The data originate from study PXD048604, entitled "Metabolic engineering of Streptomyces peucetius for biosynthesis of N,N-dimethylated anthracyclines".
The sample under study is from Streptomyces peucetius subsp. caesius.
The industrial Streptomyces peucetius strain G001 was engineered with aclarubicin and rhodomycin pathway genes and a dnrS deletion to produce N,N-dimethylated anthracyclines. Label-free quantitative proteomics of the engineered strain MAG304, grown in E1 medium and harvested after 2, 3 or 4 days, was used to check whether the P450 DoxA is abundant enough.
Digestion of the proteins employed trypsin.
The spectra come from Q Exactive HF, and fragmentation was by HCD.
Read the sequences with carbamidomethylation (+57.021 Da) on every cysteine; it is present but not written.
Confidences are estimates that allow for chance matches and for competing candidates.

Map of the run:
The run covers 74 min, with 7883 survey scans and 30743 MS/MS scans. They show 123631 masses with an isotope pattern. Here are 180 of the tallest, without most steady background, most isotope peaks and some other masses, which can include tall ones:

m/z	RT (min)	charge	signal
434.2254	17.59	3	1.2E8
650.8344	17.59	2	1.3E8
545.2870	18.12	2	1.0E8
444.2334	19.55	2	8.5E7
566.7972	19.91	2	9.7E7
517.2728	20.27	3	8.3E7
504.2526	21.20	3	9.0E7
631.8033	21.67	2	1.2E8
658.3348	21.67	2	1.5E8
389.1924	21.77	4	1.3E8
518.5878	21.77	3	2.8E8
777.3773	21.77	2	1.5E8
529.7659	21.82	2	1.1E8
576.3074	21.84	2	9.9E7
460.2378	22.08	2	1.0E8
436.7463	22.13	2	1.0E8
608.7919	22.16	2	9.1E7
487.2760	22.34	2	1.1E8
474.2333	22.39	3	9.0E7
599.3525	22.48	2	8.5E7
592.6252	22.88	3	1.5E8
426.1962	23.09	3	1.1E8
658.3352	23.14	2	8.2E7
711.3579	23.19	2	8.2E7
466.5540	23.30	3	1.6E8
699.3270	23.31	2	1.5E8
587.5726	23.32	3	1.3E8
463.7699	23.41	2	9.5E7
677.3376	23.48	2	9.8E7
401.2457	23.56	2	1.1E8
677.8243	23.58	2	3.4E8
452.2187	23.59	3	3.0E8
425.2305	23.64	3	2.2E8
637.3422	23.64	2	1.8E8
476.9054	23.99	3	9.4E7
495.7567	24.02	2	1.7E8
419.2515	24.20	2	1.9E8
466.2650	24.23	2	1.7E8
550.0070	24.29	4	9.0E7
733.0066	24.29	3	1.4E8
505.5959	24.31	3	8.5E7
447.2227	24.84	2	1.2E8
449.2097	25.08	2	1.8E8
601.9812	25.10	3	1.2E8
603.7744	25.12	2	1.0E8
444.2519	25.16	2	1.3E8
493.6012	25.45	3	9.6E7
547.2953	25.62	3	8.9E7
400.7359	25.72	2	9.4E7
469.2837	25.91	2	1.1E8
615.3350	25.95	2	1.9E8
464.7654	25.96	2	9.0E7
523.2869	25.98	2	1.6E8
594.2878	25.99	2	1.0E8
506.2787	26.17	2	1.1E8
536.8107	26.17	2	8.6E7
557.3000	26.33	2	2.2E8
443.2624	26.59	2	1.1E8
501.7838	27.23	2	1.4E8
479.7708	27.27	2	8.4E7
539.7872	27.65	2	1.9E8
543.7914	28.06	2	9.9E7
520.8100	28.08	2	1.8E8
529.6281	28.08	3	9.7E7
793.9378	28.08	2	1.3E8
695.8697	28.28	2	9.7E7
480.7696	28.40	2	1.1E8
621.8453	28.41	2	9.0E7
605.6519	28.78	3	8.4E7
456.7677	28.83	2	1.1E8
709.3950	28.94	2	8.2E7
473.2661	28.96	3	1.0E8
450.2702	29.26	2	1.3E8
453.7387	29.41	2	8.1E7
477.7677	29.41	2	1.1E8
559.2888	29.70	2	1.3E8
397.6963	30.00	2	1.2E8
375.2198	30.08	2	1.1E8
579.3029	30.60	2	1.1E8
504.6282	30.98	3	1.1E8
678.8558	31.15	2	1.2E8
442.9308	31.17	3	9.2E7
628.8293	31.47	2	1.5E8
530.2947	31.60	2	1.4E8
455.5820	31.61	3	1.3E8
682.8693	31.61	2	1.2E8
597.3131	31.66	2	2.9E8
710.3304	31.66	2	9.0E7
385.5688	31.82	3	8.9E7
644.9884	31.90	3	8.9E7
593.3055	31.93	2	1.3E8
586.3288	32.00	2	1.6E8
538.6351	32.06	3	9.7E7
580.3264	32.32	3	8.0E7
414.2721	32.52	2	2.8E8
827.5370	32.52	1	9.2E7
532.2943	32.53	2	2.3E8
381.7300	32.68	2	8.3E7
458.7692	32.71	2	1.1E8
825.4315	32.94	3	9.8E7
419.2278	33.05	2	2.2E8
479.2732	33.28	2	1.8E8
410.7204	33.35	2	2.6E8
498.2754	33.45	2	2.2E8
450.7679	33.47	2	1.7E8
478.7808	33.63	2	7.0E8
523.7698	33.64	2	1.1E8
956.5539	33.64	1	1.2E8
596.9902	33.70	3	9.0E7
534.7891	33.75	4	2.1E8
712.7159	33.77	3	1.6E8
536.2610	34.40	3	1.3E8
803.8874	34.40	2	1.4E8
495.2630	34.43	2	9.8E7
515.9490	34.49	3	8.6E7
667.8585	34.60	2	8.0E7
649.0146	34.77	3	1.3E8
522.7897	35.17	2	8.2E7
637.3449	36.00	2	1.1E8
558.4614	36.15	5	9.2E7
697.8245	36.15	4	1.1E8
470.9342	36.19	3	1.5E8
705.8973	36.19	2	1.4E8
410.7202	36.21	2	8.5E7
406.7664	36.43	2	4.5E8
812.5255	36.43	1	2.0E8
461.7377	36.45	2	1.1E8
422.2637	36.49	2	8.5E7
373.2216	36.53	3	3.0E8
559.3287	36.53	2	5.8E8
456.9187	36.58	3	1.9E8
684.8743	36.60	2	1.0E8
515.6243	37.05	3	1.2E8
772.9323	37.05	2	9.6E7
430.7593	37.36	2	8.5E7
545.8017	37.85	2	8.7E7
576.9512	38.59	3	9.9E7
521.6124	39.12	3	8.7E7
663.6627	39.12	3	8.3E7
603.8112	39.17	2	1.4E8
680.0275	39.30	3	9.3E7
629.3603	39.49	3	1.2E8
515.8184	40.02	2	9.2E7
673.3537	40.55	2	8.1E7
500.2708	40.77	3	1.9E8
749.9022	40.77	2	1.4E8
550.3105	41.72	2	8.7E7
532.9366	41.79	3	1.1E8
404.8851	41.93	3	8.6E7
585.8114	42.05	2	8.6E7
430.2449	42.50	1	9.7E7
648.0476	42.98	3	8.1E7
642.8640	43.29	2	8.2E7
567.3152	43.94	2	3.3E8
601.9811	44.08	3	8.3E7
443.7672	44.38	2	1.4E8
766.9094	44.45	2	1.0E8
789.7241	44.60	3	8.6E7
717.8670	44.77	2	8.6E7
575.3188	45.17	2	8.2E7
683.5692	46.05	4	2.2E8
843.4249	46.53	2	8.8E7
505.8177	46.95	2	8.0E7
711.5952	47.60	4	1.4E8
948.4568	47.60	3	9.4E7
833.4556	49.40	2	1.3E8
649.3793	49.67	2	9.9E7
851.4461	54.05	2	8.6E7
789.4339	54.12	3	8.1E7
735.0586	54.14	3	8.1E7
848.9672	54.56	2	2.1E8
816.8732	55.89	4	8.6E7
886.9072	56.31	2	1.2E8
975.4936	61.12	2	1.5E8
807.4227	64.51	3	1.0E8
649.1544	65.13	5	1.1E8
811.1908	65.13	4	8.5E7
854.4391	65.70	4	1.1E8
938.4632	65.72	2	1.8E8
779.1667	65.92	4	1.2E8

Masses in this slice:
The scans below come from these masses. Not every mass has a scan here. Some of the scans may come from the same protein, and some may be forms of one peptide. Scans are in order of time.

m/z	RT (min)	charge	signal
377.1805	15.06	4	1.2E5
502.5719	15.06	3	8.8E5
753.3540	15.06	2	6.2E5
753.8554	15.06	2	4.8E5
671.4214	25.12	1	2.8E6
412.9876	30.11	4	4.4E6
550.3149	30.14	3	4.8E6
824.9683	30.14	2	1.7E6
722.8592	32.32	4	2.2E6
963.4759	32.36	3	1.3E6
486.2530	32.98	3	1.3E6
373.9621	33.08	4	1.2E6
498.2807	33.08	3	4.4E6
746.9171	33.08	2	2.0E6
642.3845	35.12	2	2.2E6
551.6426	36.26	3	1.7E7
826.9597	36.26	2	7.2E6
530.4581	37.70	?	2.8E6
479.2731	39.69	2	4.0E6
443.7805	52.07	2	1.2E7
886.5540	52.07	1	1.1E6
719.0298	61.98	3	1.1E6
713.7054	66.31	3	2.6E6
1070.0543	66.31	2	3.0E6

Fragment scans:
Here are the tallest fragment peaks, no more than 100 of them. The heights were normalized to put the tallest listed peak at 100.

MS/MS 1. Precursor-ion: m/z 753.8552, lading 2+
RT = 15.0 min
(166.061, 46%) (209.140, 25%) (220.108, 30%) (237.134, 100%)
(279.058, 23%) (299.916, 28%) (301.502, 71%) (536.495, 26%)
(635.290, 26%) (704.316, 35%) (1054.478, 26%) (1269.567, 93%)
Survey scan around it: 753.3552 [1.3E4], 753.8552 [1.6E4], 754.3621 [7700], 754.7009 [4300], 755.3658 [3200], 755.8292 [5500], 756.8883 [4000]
Peak labels: 209.140 a2; 237.134 b2; 635.290 y11²⁺; 1054.478 y9; 1269.567 y11
Suggested sequence: VHSQEGKEYDASR picked at isotope +1, probability 0.60 or other, probability 0.40

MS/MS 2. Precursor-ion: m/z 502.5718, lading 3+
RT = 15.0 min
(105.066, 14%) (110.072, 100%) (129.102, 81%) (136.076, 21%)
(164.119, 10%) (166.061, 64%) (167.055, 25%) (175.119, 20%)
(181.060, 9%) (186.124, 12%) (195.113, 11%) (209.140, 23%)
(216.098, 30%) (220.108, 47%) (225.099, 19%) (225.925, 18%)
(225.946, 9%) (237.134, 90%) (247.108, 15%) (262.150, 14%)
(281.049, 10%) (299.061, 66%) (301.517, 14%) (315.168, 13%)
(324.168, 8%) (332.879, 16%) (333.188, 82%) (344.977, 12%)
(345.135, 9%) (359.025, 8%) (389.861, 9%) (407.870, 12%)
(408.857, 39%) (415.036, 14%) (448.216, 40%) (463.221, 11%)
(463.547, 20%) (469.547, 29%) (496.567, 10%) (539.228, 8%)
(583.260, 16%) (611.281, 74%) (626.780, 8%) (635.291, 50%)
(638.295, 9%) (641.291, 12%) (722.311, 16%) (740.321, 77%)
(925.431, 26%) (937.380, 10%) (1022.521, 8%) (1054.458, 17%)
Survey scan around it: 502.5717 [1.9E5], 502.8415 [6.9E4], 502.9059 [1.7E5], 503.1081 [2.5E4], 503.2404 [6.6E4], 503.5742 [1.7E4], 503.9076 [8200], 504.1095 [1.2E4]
Peak labels: 110.072 imm. H; 136.076 imm. Y; 175.119 y1; 186.124 int(GK); 209.140 a2; 216.098 y4-NH3²⁺; 225.099 int(HS); 237.134 b2; 262.150 y2; 315.168 int(EGK); 324.168 b3; 333.188 y3; 448.216 y4; 463.221 y8²⁺; 469.547 y12³⁺; 496.567 p-H2O³⁺; 583.260 y10-NH3²⁺; 611.281 y5; 626.780 y11-NH3²⁺; 635.291 y11²⁺; 638.295 b6; 722.311 y6-H2O; 740.321 y6; 925.431 y8
Suggested sequence: VHSQEGKEYDASR, probability 0.99

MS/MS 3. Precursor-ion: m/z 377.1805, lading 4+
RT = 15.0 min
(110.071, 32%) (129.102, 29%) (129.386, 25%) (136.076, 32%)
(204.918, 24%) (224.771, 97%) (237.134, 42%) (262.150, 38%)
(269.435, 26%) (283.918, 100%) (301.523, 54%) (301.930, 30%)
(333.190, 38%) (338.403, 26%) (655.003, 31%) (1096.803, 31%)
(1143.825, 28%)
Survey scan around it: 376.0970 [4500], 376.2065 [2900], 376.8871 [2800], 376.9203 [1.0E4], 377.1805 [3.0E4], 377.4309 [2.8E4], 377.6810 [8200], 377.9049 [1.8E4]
Same neutral mass as scan 2, in a different charge state and at about the same time. Recurring here: that scan's b2, y2 and y3.
Peak labels: 110.071 imm. H; 136.076 imm. Y; 237.134 b2; 262.150 y2; 333.190 y3
Suggested sequence: VHSQEGKEYDASR, probability 0.90

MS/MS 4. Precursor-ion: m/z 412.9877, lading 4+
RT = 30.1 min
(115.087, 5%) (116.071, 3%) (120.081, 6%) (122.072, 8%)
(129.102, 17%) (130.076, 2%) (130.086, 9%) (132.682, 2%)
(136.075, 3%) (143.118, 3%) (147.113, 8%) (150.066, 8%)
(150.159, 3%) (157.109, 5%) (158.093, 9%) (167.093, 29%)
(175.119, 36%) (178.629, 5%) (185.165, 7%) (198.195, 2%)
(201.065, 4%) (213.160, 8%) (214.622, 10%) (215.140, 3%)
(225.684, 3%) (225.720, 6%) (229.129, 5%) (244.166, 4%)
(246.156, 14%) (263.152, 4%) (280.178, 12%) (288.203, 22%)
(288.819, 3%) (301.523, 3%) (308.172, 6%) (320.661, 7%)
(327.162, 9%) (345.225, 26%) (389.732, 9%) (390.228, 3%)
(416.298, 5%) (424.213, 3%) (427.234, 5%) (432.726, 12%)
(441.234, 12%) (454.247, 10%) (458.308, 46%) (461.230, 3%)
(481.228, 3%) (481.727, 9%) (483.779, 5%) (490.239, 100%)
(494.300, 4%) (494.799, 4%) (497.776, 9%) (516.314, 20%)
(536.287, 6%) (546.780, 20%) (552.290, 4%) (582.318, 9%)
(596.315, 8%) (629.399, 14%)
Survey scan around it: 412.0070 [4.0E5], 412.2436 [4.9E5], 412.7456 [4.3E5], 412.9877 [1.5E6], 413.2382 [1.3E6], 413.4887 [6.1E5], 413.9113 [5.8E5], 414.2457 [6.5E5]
Peak labels: 157.109 y1-H2O; 158.093 y1-NH3; 175.119 y1; 185.165 int(LV-CO); 213.160 int(LV); 229.129 y2-NH3; 246.156 y2; 288.819 b7³⁺; 327.162 b8³⁺; 345.225 y3; 390.228 b3-NH3; 424.213 b7-NH3²⁺; 432.726 b7²⁺; 458.308 y4; 481.228 b8-H2O²⁺; 481.727 b8-NH3²⁺; 490.239 b8²⁺; 546.780 b9²⁺; 596.315 b10²⁺
Suggested sequence: RLHERGDDLVLVAR, probability 0.99

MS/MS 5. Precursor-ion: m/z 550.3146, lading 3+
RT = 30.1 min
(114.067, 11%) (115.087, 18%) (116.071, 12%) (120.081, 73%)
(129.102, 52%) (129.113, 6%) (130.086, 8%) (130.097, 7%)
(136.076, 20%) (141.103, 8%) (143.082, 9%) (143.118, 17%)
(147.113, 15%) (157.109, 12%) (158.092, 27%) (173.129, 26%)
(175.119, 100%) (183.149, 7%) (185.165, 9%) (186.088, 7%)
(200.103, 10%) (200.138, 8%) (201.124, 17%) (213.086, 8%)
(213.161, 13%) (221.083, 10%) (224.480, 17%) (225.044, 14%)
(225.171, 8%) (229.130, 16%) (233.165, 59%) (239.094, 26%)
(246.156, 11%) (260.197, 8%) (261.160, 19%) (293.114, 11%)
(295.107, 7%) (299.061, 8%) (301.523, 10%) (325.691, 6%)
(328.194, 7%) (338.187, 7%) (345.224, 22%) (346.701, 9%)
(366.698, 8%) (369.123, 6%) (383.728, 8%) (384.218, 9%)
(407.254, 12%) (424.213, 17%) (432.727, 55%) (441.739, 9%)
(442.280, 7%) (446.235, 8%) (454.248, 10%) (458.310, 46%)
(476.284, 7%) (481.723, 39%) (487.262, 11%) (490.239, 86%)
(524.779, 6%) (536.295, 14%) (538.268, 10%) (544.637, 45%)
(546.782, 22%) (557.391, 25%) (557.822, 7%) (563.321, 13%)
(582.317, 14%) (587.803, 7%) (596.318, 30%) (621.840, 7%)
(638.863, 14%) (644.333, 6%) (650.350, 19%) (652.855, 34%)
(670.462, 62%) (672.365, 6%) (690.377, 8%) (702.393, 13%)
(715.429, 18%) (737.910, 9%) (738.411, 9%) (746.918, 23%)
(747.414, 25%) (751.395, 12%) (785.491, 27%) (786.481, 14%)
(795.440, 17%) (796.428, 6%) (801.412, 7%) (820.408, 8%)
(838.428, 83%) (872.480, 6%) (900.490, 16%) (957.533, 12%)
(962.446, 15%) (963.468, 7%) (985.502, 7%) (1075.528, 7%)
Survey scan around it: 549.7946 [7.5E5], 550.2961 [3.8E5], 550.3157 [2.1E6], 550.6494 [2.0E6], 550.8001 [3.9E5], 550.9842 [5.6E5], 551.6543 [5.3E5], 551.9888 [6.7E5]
The same neutral mass as scan 4, at another charge and at about the same time. Shared peaks include that scan's b7²⁺, b8²⁺, b9²⁺, b10²⁺, y1, y2, y3 and y4.
Peak labels: 129.113 a1; 157.109 y1-H2O; 158.092 y1-NH3; 175.119 y1; 185.165 int(LV-CO); 213.161 int(LV); 229.130 y2-NH3; 246.156 y2; 328.194 y3-NH3; 338.187 b5-NH3²⁺; 345.224 y3; 346.701 b5²⁺; 366.698 b6-NH3²⁺; 407.254 b3; 424.213 b7-NH3²⁺; 432.727 b7²⁺; 458.310 y4; 481.723 b8-NH3²⁺; 490.239 b8²⁺; 536.295 b4; 538.268 b9-NH3²⁺; 544.637 p-NH3³⁺; 546.782 b9²⁺; 587.803 b10-NH3²⁺; 596.318 b10²⁺; 621.840 y11²⁺; 652.855 b11²⁺; 670.462 y6; 690.377 y12²⁺; 702.393 b12²⁺; 737.910 b13²⁺; 738.411 y13-NH3²⁺; 746.918 y13²⁺; 747.414 y13²⁺+i; 785.491 y7; 957.533 y9; 962.446 b8-NH3; 1075.528 b9-NH3
Suggested sequence: RLHERGDDLVLVAR, probability 0.99

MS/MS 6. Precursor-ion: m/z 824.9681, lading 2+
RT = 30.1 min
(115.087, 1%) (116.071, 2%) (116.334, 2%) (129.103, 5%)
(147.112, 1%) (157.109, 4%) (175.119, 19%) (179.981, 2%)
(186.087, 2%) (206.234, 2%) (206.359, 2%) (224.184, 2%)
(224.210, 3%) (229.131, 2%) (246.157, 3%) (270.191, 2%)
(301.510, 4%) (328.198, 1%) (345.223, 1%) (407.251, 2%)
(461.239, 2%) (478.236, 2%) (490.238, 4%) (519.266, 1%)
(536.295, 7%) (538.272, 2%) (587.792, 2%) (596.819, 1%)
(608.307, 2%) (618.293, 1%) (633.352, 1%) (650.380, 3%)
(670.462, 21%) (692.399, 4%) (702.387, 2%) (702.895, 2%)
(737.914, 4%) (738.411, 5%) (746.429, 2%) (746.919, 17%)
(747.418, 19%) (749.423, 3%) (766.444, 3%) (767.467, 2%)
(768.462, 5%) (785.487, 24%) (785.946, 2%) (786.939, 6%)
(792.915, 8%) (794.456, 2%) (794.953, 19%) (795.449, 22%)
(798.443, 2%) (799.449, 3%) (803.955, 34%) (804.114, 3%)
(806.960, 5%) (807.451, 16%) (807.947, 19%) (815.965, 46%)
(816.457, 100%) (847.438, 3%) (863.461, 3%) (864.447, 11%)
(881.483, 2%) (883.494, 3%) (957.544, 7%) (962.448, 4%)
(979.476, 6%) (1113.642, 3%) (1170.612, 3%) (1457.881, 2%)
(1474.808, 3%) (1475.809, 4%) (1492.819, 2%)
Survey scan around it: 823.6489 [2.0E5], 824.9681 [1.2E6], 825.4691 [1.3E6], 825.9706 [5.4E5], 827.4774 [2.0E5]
Same neutral mass as scan 4, at another charge and at about the same time. Shared peaks include that scan's b8²⁺, y1, y2 and y3.
Peak labels: 157.109 y1-H2O; 175.119 y1; 229.131 y2-NH3; 246.157 y2; 270.191 b2; 328.198 y3-NH3; 345.223 y3; 407.251 b3; 490.238 b8²⁺; 519.266 b4-NH3; 536.295 b4; 538.272 b9-NH3²⁺; 587.792 b10-NH3²⁺; 670.462 y6; 692.399 b5; 702.387 b12²⁺; 702.895 b12²⁺+i; 737.914 b13²⁺; 738.411 y13-NH3²⁺; 746.919 y13²⁺; 747.418 y13²⁺+i; 749.423 b6; 767.467 y7-H2O; 768.462 y7-NH3; 785.487 y7; 815.965 p-H2O²⁺; 816.457 p-NH3²⁺; 864.447 b7; 883.494 y8-NH3; 957.544 y9; 962.448 b8-NH3; 979.476 b8; 1113.642 y10; 1474.808 b13; 1475.809 y13-NH3; 1492.819 y13
Suggested sequence: RLHERGDDLVLVAR, probability 0.99

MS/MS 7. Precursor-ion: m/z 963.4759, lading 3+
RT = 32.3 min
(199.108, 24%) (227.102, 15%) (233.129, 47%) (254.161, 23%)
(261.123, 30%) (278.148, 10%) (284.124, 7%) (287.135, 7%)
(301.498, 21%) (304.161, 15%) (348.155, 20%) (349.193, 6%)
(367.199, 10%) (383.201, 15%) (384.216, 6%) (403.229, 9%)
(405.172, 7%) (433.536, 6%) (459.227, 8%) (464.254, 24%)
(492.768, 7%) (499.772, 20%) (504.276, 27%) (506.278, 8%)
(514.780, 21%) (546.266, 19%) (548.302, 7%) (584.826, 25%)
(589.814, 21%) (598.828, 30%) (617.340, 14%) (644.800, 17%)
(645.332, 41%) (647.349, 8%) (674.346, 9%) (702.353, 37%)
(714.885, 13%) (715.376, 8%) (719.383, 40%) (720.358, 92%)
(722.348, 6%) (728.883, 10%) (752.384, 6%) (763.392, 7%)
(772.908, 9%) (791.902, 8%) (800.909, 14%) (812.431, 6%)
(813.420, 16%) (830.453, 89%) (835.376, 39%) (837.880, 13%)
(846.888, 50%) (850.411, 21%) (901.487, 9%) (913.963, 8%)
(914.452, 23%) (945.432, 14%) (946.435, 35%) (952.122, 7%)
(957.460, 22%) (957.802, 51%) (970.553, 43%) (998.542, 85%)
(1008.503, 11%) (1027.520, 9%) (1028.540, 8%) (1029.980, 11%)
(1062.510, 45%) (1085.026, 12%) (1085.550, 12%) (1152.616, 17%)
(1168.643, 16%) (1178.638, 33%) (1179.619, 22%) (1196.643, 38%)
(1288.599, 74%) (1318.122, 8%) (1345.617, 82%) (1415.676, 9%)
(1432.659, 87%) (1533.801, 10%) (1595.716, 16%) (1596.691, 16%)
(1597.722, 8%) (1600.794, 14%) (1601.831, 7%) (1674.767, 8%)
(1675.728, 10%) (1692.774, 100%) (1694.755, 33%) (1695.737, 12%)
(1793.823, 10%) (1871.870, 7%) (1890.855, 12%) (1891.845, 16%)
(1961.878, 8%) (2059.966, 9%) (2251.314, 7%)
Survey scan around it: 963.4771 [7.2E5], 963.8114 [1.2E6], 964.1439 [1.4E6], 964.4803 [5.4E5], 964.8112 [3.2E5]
Peak labels: 199.108 int(PT); 227.102 int(PE); 233.129 int(PY-CO); 254.161 b2; 261.123 int(PY); 284.124 int(GPE); 287.135 y2-NH3; 304.161 y2; 348.155 int(PYS); 367.199 int(PAPT); 383.201 b3; 403.229 y3; 464.254 b8²⁺; 499.772 b9²⁺; 504.276 y4; 546.266 b4; 548.302 b10²⁺; 589.814 b11-H2O²⁺; 598.828 b11²⁺; 617.340 a5; 644.800 y11²⁺; 645.332 b5; 647.349 b12²⁺; 674.346 int(PEYVGK); 702.353 b6; 720.358 y6; 728.883 b13²⁺; 763.392 b14-H2O²⁺; 791.902 b15-H2O²⁺; 800.909 b15²⁺; 812.431 b7-H2O; 813.420 b7-NH3; 830.453 b7; 835.376 y7; 837.880 y15-H2O²⁺; 846.888 y15²⁺; 913.963 b17²⁺; 945.432 y8-H2O; 957.460 p-H2O³⁺; 957.802 p-NH3³⁺; 998.542 b9; 1027.520 b19²⁺; 1029.980 y19²⁺; 1062.510 y9; 1085.026 b20²⁺; 1168.643 a11; 1178.638 b11-H2O; 1179.619 b11-NH3; 1196.643 b11; 1288.599 y11; 1318.122 y24²⁺; 1345.617 y12; 1432.659 y13; 1595.716 y14; 1600.794 b15; 1674.767 y15-H2O; 1675.728 y15-NH3; 1692.774 y15; 1793.823 y16; 1890.855 y17; 1891.845 y17+i; 1961.878 y18
Suggested sequence: RPEYVGKPAPTPYSGPEVQDSETVER, probability 0.99

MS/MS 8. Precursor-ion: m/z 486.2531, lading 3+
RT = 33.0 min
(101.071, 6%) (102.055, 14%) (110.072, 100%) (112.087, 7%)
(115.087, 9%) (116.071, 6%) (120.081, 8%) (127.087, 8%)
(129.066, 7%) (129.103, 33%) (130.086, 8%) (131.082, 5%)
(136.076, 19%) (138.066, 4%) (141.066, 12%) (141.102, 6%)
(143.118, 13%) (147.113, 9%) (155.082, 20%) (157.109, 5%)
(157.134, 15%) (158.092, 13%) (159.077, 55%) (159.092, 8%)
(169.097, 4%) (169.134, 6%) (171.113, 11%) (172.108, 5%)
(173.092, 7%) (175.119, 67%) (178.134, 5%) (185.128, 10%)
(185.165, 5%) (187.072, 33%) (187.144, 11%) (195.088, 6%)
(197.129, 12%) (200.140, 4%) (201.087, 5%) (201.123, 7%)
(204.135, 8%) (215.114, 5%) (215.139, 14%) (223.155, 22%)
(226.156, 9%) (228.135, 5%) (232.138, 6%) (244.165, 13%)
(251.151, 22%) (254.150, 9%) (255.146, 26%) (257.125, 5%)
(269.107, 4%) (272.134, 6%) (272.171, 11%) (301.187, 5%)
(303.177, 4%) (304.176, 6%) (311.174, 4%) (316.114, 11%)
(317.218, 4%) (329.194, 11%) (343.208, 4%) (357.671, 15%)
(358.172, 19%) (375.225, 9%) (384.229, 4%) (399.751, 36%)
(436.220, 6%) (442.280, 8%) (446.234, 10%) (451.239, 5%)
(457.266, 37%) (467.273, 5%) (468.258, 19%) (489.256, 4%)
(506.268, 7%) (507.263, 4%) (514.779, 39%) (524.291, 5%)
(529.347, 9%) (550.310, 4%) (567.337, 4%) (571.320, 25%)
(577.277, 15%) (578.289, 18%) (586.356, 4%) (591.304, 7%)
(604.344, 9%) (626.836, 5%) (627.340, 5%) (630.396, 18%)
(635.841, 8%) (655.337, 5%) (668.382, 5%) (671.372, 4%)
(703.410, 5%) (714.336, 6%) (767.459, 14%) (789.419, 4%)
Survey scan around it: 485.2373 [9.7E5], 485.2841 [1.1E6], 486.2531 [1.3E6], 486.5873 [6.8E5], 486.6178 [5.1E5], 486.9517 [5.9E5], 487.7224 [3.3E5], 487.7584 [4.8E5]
Peak labels: 102.055 imm. E; 112.087 imm. R-NH3; 157.109 y1-H2O; 158.092 y1-NH3; 159.077 a2; 175.119 y1; 187.072 b2; 215.114 y2-NH3; 232.138 y2; 316.114 b3; 329.194 y3; 343.208 y6²⁺; 399.751 y7²⁺; 457.266 y8²⁺; 506.268 y9-NH3²⁺; 514.779 y9²⁺; 567.337 y5-NH3; 571.320 y10²⁺; 626.836 y11-H2O²⁺; 627.340 y11-H2O²⁺+i; 635.841 y11²⁺; 668.382 y6-NH3
Suggested sequence: DAEIN(+0.98)DLTVRPGR, probability 0.99

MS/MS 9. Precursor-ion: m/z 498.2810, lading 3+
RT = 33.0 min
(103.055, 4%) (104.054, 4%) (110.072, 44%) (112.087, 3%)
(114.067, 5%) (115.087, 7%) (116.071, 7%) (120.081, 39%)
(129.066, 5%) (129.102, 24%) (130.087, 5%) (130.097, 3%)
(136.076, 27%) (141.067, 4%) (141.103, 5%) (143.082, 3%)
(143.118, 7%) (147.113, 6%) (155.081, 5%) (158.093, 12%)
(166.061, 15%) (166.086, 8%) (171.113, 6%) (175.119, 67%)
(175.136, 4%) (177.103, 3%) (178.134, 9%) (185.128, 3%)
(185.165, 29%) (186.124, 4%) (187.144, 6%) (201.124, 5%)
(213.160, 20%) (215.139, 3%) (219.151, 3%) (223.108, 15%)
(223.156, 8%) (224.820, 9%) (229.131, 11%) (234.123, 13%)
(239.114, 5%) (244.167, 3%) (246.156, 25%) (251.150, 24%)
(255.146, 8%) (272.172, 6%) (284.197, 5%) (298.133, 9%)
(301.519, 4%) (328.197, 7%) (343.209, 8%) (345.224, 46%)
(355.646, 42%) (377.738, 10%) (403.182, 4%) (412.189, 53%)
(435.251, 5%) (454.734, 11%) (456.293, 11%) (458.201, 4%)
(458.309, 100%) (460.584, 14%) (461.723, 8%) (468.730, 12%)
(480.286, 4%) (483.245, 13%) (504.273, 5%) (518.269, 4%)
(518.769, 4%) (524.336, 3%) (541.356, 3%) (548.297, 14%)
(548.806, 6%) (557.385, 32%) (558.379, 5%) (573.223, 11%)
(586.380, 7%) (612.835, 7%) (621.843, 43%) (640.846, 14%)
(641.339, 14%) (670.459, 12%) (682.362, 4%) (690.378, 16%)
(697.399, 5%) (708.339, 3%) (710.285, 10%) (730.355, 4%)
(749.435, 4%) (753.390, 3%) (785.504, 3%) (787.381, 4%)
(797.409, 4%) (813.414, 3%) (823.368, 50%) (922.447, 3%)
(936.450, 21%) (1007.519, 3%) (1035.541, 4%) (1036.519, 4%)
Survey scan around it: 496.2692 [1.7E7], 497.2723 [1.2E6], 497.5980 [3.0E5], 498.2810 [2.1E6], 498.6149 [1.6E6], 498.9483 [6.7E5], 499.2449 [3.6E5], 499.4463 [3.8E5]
Relative to scan 6, the neutral mass is about 156.10 Da lighter. The peaks in common include that scan's y1, y2, y3 and y6. Shifted by that mass, divided by the ion's charge: that scan's b3 to 251.150 (b2 here), b7 to 708.339 (b6 here), b8 to 823.368 (b7 here), b8²⁺ to 412.189 (b7²⁺ here).
Peak labels: 110.072 imm. H; 112.087 imm. R-NH3; 143.118 int(VA-CO); 158.093 y1-NH3; 171.113 int(VA); 175.119 y1; 185.165 int(LV-CO); 213.160 int(LV); 223.156 a2; 229.131 y2-NH3; 246.156 y2; 251.150 b2; 284.197 int(LVA); 328.197 y3-NH3; 345.224 y3; 403.182 b7-H2O²⁺; 412.189 b7²⁺; 458.201 int(ERGD); 458.309 y4; 460.584 y12³⁺; 468.730 b8²⁺; 518.269 b9²⁺; 518.769 b9²⁺+i; 548.806 y10-NH3²⁺; 612.835 y11-H2O²⁺; 621.843 y11²⁺; 670.459 y6; 690.378 y12²⁺; 708.339 b6; 823.368 b7; 936.450 b8
Suggested sequence: LHERGDDLVLVAR, probability 0.99

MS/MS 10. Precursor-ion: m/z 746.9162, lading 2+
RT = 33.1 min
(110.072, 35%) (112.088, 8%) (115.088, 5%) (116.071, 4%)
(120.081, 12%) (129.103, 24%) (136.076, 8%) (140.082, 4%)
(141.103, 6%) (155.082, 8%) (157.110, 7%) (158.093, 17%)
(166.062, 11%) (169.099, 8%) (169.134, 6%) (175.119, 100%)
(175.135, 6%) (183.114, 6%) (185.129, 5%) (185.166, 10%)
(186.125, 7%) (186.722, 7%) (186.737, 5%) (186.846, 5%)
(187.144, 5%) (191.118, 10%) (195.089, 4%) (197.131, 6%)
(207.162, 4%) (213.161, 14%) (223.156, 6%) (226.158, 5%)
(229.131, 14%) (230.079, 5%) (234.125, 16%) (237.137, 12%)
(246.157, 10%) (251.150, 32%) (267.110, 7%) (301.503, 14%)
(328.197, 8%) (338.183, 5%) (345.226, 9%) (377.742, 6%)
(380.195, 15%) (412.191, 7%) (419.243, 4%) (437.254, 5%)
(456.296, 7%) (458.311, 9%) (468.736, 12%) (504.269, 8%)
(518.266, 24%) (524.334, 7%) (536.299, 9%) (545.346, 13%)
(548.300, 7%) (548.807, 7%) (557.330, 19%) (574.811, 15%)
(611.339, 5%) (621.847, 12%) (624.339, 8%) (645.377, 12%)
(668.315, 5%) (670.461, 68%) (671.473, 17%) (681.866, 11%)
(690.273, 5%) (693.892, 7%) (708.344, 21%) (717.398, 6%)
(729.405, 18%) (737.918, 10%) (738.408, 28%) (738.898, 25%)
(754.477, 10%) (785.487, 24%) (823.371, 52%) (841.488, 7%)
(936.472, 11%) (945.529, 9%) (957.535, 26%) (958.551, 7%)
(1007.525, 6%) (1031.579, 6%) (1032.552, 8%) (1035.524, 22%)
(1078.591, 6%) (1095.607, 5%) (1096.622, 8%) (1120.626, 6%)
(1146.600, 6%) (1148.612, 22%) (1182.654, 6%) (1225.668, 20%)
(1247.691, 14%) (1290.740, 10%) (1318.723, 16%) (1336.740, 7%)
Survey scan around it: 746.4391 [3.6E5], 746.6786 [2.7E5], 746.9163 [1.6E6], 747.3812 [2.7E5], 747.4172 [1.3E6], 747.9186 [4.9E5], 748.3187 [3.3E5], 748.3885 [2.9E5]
Same neutral mass as scan 9, in a different charge state and at about the same time. The peaks in common include scan 9's b8²⁺, b9²⁺, y1, y2, y3, y4, y6 and y11²⁺.
Peak labels: 110.072 imm. H; 112.088 imm. R-NH3; 157.110 y1-H2O; 158.093 y1-NH3; 175.119 y1; 185.166 int(LV-CO); 213.161 int(LV); 223.156 a2; 229.131 y2-NH3; 246.157 y2; 251.150 b2; 267.110 int(HE); 328.197 y3-NH3; 345.226 y3; 380.195 b3; 412.191 b7²⁺; 458.311 y4; 468.736 b8²⁺; 518.266 b9²⁺; 536.299 b4; 548.807 y10-NH3²⁺; 557.330 y10²⁺; 574.811 b10²⁺; 621.847 y11²⁺; 624.339 b11²⁺; 670.461 y6; 681.866 y12-NH3²⁺; 708.344 b6; 737.918 p-H2O²⁺; 738.408 p-NH3²⁺; 785.487 y7; 823.371 b7; 936.472 b8; 957.535 y9; 1035.524 b9; 1096.622 y10-NH3; 1148.612 b10; 1225.668 y11-NH3; 1247.691 b11; 1318.723 b12
Suggested sequence: LHERGDDLVLVAR, probability 0.99

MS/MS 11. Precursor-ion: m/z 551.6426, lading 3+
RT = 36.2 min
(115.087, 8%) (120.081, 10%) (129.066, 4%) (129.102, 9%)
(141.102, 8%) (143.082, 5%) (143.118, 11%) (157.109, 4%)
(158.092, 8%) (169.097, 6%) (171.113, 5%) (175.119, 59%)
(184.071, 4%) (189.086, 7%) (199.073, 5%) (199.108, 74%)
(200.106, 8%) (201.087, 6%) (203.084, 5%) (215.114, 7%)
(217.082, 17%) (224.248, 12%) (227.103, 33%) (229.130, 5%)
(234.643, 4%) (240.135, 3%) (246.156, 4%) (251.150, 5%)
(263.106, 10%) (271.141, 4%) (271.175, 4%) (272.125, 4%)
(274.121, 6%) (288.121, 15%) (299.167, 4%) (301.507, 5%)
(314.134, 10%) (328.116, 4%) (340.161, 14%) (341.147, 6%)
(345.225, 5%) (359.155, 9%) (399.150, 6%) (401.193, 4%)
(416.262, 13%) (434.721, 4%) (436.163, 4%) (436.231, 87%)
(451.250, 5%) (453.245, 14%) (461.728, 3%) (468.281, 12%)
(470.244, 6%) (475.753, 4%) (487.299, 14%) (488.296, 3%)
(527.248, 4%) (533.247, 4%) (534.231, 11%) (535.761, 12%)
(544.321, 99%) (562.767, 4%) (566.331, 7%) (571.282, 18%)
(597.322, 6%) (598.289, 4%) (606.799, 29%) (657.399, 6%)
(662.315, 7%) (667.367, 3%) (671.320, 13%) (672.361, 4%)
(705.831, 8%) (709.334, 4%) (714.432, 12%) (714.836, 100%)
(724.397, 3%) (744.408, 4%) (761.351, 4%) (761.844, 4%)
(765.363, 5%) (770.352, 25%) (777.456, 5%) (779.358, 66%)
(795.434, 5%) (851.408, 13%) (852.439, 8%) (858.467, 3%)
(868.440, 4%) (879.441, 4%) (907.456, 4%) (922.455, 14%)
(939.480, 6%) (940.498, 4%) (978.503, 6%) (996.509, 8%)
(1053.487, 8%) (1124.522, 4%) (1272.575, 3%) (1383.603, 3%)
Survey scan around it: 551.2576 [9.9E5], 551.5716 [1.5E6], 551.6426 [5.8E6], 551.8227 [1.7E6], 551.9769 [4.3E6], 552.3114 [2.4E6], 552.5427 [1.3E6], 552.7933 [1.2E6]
Peak labels: 157.109 y1-H2O; 158.092 y1-NH3; 175.119 y1; 229.130 y2-NH3; 246.156 y2; 340.161 b3; 345.225 y3; 416.262 y4; 453.245 b4; 470.244 b10²⁺; 487.299 y5; 544.321 y6; 566.331 b5; 657.399 y7; 667.367 b6; 714.432 y8; 724.397 b7; 795.434 b8; 858.467 y10; 939.480 b10; 978.503 b11-H2O; 996.509 b11
Suggested sequence: TTHLITGAGSGIGAAVAR, probability 0.99

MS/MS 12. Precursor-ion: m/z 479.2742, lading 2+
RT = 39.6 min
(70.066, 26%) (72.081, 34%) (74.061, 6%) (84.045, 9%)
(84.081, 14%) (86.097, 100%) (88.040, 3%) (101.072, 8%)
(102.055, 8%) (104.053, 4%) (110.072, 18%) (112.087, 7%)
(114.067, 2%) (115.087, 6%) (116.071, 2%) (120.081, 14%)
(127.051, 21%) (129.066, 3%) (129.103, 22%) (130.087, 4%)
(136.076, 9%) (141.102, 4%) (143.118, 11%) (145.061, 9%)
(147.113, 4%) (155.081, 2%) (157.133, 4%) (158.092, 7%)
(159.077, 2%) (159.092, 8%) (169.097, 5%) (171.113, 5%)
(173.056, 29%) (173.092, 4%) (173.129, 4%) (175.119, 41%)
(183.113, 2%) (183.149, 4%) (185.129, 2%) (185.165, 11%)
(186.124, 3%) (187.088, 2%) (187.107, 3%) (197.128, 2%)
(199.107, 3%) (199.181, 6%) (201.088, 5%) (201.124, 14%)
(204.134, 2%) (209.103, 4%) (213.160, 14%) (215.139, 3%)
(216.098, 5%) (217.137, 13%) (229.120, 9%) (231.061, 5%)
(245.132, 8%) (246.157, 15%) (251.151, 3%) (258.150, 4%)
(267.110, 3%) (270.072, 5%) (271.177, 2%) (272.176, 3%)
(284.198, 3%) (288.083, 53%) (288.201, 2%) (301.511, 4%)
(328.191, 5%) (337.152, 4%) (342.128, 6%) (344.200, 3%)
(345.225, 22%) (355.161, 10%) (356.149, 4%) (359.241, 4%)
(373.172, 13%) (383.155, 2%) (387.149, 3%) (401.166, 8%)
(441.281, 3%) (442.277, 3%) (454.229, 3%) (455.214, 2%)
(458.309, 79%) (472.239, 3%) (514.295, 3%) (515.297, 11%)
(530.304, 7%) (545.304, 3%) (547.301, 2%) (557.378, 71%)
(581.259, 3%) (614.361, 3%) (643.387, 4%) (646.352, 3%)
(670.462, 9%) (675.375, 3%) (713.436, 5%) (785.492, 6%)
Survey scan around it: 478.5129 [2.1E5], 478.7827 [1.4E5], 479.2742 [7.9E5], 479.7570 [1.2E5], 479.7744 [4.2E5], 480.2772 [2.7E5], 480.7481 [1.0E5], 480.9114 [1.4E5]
Compared with scan 10, this peptide measures about 535.28 Da lighter. The peaks in common include scan 10's y1, y2, y3, y4, y6 and y7. Moved by the same mass: scan 10's b6 to 173.056 (b2 here), b7 to 288.083 (b3 here).
Peak labels: 72.081 imm. V; 86.097 imm. L/I; 88.040 imm. D; 112.087 imm. R-NH3; 143.118 int(VA-CO); 145.061 a2; 158.092 y1-NH3; 171.113 int(VA); 173.056 b2; 175.119 y1; 185.165 int(LV-CO); 201.124 int(DL-CO); 213.160 int(LV); 229.120 int(DL); 231.061 int(DD); 246.157 y2; 270.072 b3-H2O; 284.198 int(LVA); 288.083 b3; 345.225 y3; 373.172 a4; 383.155 b4-H2O; 401.166 b4; 441.281 y4-NH3; 458.309 y4; 557.378 y5; 670.462 y6; 785.492 y7
Suggested sequence: GDDLVLVAR, probability 0.99
Likely co-fragmented peptide: MLVVPGSVR [z=2] - 245.132 b2; 344.200 b3; 515.297 y5; 614.361 y6; 713.436 y7

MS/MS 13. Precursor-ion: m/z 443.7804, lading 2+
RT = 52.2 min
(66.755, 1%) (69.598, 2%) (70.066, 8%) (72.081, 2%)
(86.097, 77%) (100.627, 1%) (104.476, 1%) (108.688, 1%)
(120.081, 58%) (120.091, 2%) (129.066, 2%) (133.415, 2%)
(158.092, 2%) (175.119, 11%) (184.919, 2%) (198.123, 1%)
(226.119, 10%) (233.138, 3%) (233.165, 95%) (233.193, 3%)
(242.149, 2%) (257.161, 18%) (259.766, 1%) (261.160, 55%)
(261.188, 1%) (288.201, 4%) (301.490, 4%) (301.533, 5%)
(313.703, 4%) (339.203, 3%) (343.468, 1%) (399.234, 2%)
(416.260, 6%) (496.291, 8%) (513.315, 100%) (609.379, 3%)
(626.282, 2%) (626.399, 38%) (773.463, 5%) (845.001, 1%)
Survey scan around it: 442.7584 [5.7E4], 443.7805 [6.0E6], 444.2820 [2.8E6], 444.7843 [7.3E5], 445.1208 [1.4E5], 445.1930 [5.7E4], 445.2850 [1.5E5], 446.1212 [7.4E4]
Peak labels: 70.066 imm. P; 86.097 imm. L/I; 120.081 imm. F; 158.092 y1-NH3; 175.119 y1; 198.123 int(PQ-CO); 226.119 int(PQ); 233.165 a2; 242.149 int(QL); 257.161 y4²⁺; 261.160 b2; 288.201 y2; 313.703 y5²⁺; 339.203 int(LPQ); 399.234 y3-NH3; 416.260 y3; 496.291 y4-NH3; 513.315 y4; 609.379 y5-NH3; 626.399 y5; 773.463 y6
Suggested sequence: LFLPQLR, probability 0.99

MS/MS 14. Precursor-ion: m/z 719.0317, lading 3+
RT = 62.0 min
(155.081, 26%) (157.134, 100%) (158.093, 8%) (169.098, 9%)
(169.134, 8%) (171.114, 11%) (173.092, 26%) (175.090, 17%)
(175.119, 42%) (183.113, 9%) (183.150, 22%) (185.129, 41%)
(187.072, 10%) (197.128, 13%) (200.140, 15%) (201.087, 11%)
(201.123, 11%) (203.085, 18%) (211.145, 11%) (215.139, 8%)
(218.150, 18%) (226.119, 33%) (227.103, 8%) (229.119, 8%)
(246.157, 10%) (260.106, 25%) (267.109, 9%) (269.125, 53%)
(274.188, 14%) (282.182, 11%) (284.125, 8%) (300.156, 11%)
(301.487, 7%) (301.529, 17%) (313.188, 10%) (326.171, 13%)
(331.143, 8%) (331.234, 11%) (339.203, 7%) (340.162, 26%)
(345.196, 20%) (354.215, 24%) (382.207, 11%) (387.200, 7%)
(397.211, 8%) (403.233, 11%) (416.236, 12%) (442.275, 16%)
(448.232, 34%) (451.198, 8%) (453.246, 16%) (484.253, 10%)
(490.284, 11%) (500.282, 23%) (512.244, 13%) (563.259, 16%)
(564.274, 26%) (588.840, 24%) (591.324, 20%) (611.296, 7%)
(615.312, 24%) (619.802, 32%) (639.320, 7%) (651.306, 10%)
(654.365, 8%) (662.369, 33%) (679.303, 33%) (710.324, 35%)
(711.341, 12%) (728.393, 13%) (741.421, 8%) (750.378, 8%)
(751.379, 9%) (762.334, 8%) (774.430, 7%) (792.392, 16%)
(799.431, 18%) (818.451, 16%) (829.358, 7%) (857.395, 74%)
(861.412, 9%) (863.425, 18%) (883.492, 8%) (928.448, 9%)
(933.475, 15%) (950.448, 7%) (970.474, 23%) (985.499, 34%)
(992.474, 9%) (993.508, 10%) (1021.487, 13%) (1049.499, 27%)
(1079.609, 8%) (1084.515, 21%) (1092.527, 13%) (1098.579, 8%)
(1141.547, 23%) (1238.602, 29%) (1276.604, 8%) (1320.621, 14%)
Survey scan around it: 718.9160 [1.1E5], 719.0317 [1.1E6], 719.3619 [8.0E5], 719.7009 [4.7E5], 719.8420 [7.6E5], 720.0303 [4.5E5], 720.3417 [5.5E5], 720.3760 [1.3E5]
Peak labels: 158.093 y1-NH3; 175.090 a2; 175.119 y1; 203.085 b2; 260.106 b3; 340.162 y5²⁺; 387.200 y3-CH4SO; 451.198 y3; 500.282 y4-CH4SO; 564.274 y4; 615.312 y5-CH4SO; 654.365 b7; 679.303 y5; 728.393 y6-CH4SO; 751.379 y13²⁺; 792.392 y6; 799.431 y7-CH4SO; 863.425 y7; 985.499 y9-CH4SO; 992.474 y8; 993.508 b10; 1049.499 y9; 1098.579 y10-CH4SO; 1276.604 y11
Suggested sequence: AMGIAPLPQNLGEAIDLM(+15.99)ER, probability 0.90

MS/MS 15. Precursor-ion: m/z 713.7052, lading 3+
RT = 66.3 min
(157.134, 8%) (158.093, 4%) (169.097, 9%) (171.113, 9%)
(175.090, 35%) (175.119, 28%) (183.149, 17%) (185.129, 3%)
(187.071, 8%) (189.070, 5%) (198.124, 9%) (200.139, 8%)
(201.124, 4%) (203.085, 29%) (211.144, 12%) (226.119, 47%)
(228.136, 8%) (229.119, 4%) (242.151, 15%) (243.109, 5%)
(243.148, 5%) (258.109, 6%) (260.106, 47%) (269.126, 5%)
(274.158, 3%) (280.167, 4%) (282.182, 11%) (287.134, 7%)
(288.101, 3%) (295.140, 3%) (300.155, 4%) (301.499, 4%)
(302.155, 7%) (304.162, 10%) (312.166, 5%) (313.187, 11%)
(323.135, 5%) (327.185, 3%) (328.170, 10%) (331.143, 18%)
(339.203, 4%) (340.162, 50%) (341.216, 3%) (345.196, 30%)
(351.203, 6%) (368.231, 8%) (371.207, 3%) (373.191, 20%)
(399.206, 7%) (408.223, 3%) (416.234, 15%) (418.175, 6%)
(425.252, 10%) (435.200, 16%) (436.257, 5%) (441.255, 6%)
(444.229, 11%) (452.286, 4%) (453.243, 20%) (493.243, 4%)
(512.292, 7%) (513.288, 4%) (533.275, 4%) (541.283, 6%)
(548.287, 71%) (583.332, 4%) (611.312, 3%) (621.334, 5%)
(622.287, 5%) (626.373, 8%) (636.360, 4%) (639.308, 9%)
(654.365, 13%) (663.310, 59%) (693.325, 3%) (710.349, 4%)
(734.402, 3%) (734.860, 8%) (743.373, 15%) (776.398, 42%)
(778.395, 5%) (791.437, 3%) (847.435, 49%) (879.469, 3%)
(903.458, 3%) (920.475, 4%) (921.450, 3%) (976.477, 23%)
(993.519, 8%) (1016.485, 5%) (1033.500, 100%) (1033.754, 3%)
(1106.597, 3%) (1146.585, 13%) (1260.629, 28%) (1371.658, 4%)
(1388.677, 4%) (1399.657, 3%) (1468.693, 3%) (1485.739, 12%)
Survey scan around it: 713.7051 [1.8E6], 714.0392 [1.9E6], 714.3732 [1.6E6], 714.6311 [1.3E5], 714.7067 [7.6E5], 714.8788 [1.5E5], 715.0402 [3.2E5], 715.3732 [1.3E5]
Relative to scan 14, the neutral mass is about 15.98 Da lighter. Recurring here: scan 14's b2, b3, b7, b10 and y1. Moved by the same mass: scan 14's y4 to 548.287, y5 to 663.310, y6 to 776.398, y7 to 847.435, y8 to 976.477.
Peak labels: 157.134 int(IA-CO); 158.093 y1-NH3; 169.097 int(AP); 171.113 int(GI); 175.090 a2; 175.119 y1; 183.149 int(PL-CO); 185.129 int(IA); 187.071 int(GE); 189.070 int(MG); 198.124 int(PQ-CO); 200.139 int(NL-CO); 201.124 int(ID-CO); 203.085 b2; 211.144 int(PL); 226.119 int(PQ); 228.136 int(NL); 229.119 int(ID); 242.151 int(GIA); 243.109 int(QN); 258.109 int(GEA); 260.106 b3; 282.182 int(IAP); 287.134 y2-NH3; 300.155 int(LGE); 302.155 int(MGI); 304.162 y2; 339.203 int(LPQ); 340.162 int(PQN); 345.196 a4; 373.191 b4; 416.234 a5; 418.175 y3-NH3; 435.200 y3; 436.257 int(PLPQ); 444.229 b5; 453.243 int(LPQN); 513.288 a6; 541.283 b6; 548.287 y4; 626.373 a7; 636.360 b7-H2O; 639.308 int(PQNLGE); 654.365 b7; 663.310 y5; 734.860 y13-NH3²⁺; 743.373 y13²⁺; 776.398 y6; 847.435 y7; 879.469 b9; 976.477 y8; 993.519 b10; 1033.500 y9; 1106.597 b11; 1146.585 y10; 1260.629 y11; 1371.658 y12-NH3; 1388.677 y12; 1485.739 y13
Suggested sequence: AMGIAPLPQNLGEAIDLMER, probability 0.99

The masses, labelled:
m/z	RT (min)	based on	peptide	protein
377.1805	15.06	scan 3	VHSQEGKEYDASR	SDR family oxidoreductase (A0ABY6IEG0)
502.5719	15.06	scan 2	VHSQEGKEYDASR	SDR family oxidoreductase (A0ABY6IEG0)
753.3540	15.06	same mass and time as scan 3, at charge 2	VHSQEGKEYDASR	SDR family oxidoreductase (A0ABY6IEG0)
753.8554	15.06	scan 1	VHSQEGKEYDASR picked at isotope +1 (uncertain)	SDR family oxidoreductase (A0ABY6IEG0), if the peptide is right
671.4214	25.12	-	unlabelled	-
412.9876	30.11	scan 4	RLHERGDDLVLVAR	SDR family oxidoreductase (A0ABY6IEG0)
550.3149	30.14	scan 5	RLHERGDDLVLVAR	SDR family oxidoreductase (A0ABY6IEG0)
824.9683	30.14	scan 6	RLHERGDDLVLVAR	SDR family oxidoreductase (A0ABY6IEG0)
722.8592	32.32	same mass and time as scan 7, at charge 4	RPEYVGKPAPTPYSGPEVQDSETVER	-
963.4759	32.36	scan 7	RPEYVGKPAPTPYSGPEVQDSETVER	-
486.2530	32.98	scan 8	DAEIN(+0.98)DLTVRPGR	SDR family oxidoreductase (A0ABY6IEG0)
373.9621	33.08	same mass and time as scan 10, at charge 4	LHERGDDLVLVAR	SDR family oxidoreductase (A0ABY6IEG0)
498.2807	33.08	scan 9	LHERGDDLVLVAR	SDR family oxidoreductase (A0ABY6IEG0)
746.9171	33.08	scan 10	LHERGDDLVLVAR	SDR family oxidoreductase (A0ABY6IEG0)
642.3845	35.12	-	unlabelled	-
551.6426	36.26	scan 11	TTHLITGAGSGIGAAVAR	SDR family oxidoreductase (A0ABY6IEG0)
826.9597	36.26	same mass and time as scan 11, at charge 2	TTHLITGAGSGIGAAVAR	SDR family oxidoreductase (A0ABY6IEG0)
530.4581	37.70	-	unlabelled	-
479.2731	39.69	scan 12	GDDLVLVAR	SDR family oxidoreductase (A0ABY6IEG0)
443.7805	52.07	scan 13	LFLPQLR	SDR family oxidoreductase (A0ABY6IEG0)
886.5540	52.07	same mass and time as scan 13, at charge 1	LFLPQLR	SDR family oxidoreductase (A0ABY6IEG0)
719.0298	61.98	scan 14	AMGIAPLPQNLGEAIDLM(+15.99)ER	-
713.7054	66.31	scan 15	AMGIAPLPQNLGEAIDLMER	-
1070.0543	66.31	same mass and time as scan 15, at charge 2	AMGIAPLPQNLGEAIDLMER	-

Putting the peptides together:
- Scans 2, 3, 4, 5, 6, 8, 9, 10, 11, 12 and 13: 7 peptides of SDR family oxidoreductase (OGH68_25935, A0ABY6IEG0). These scans cover residues 2-33, 114-120, 185-197 and 217-229 of its 229 residues. Scan 1 may belong here too.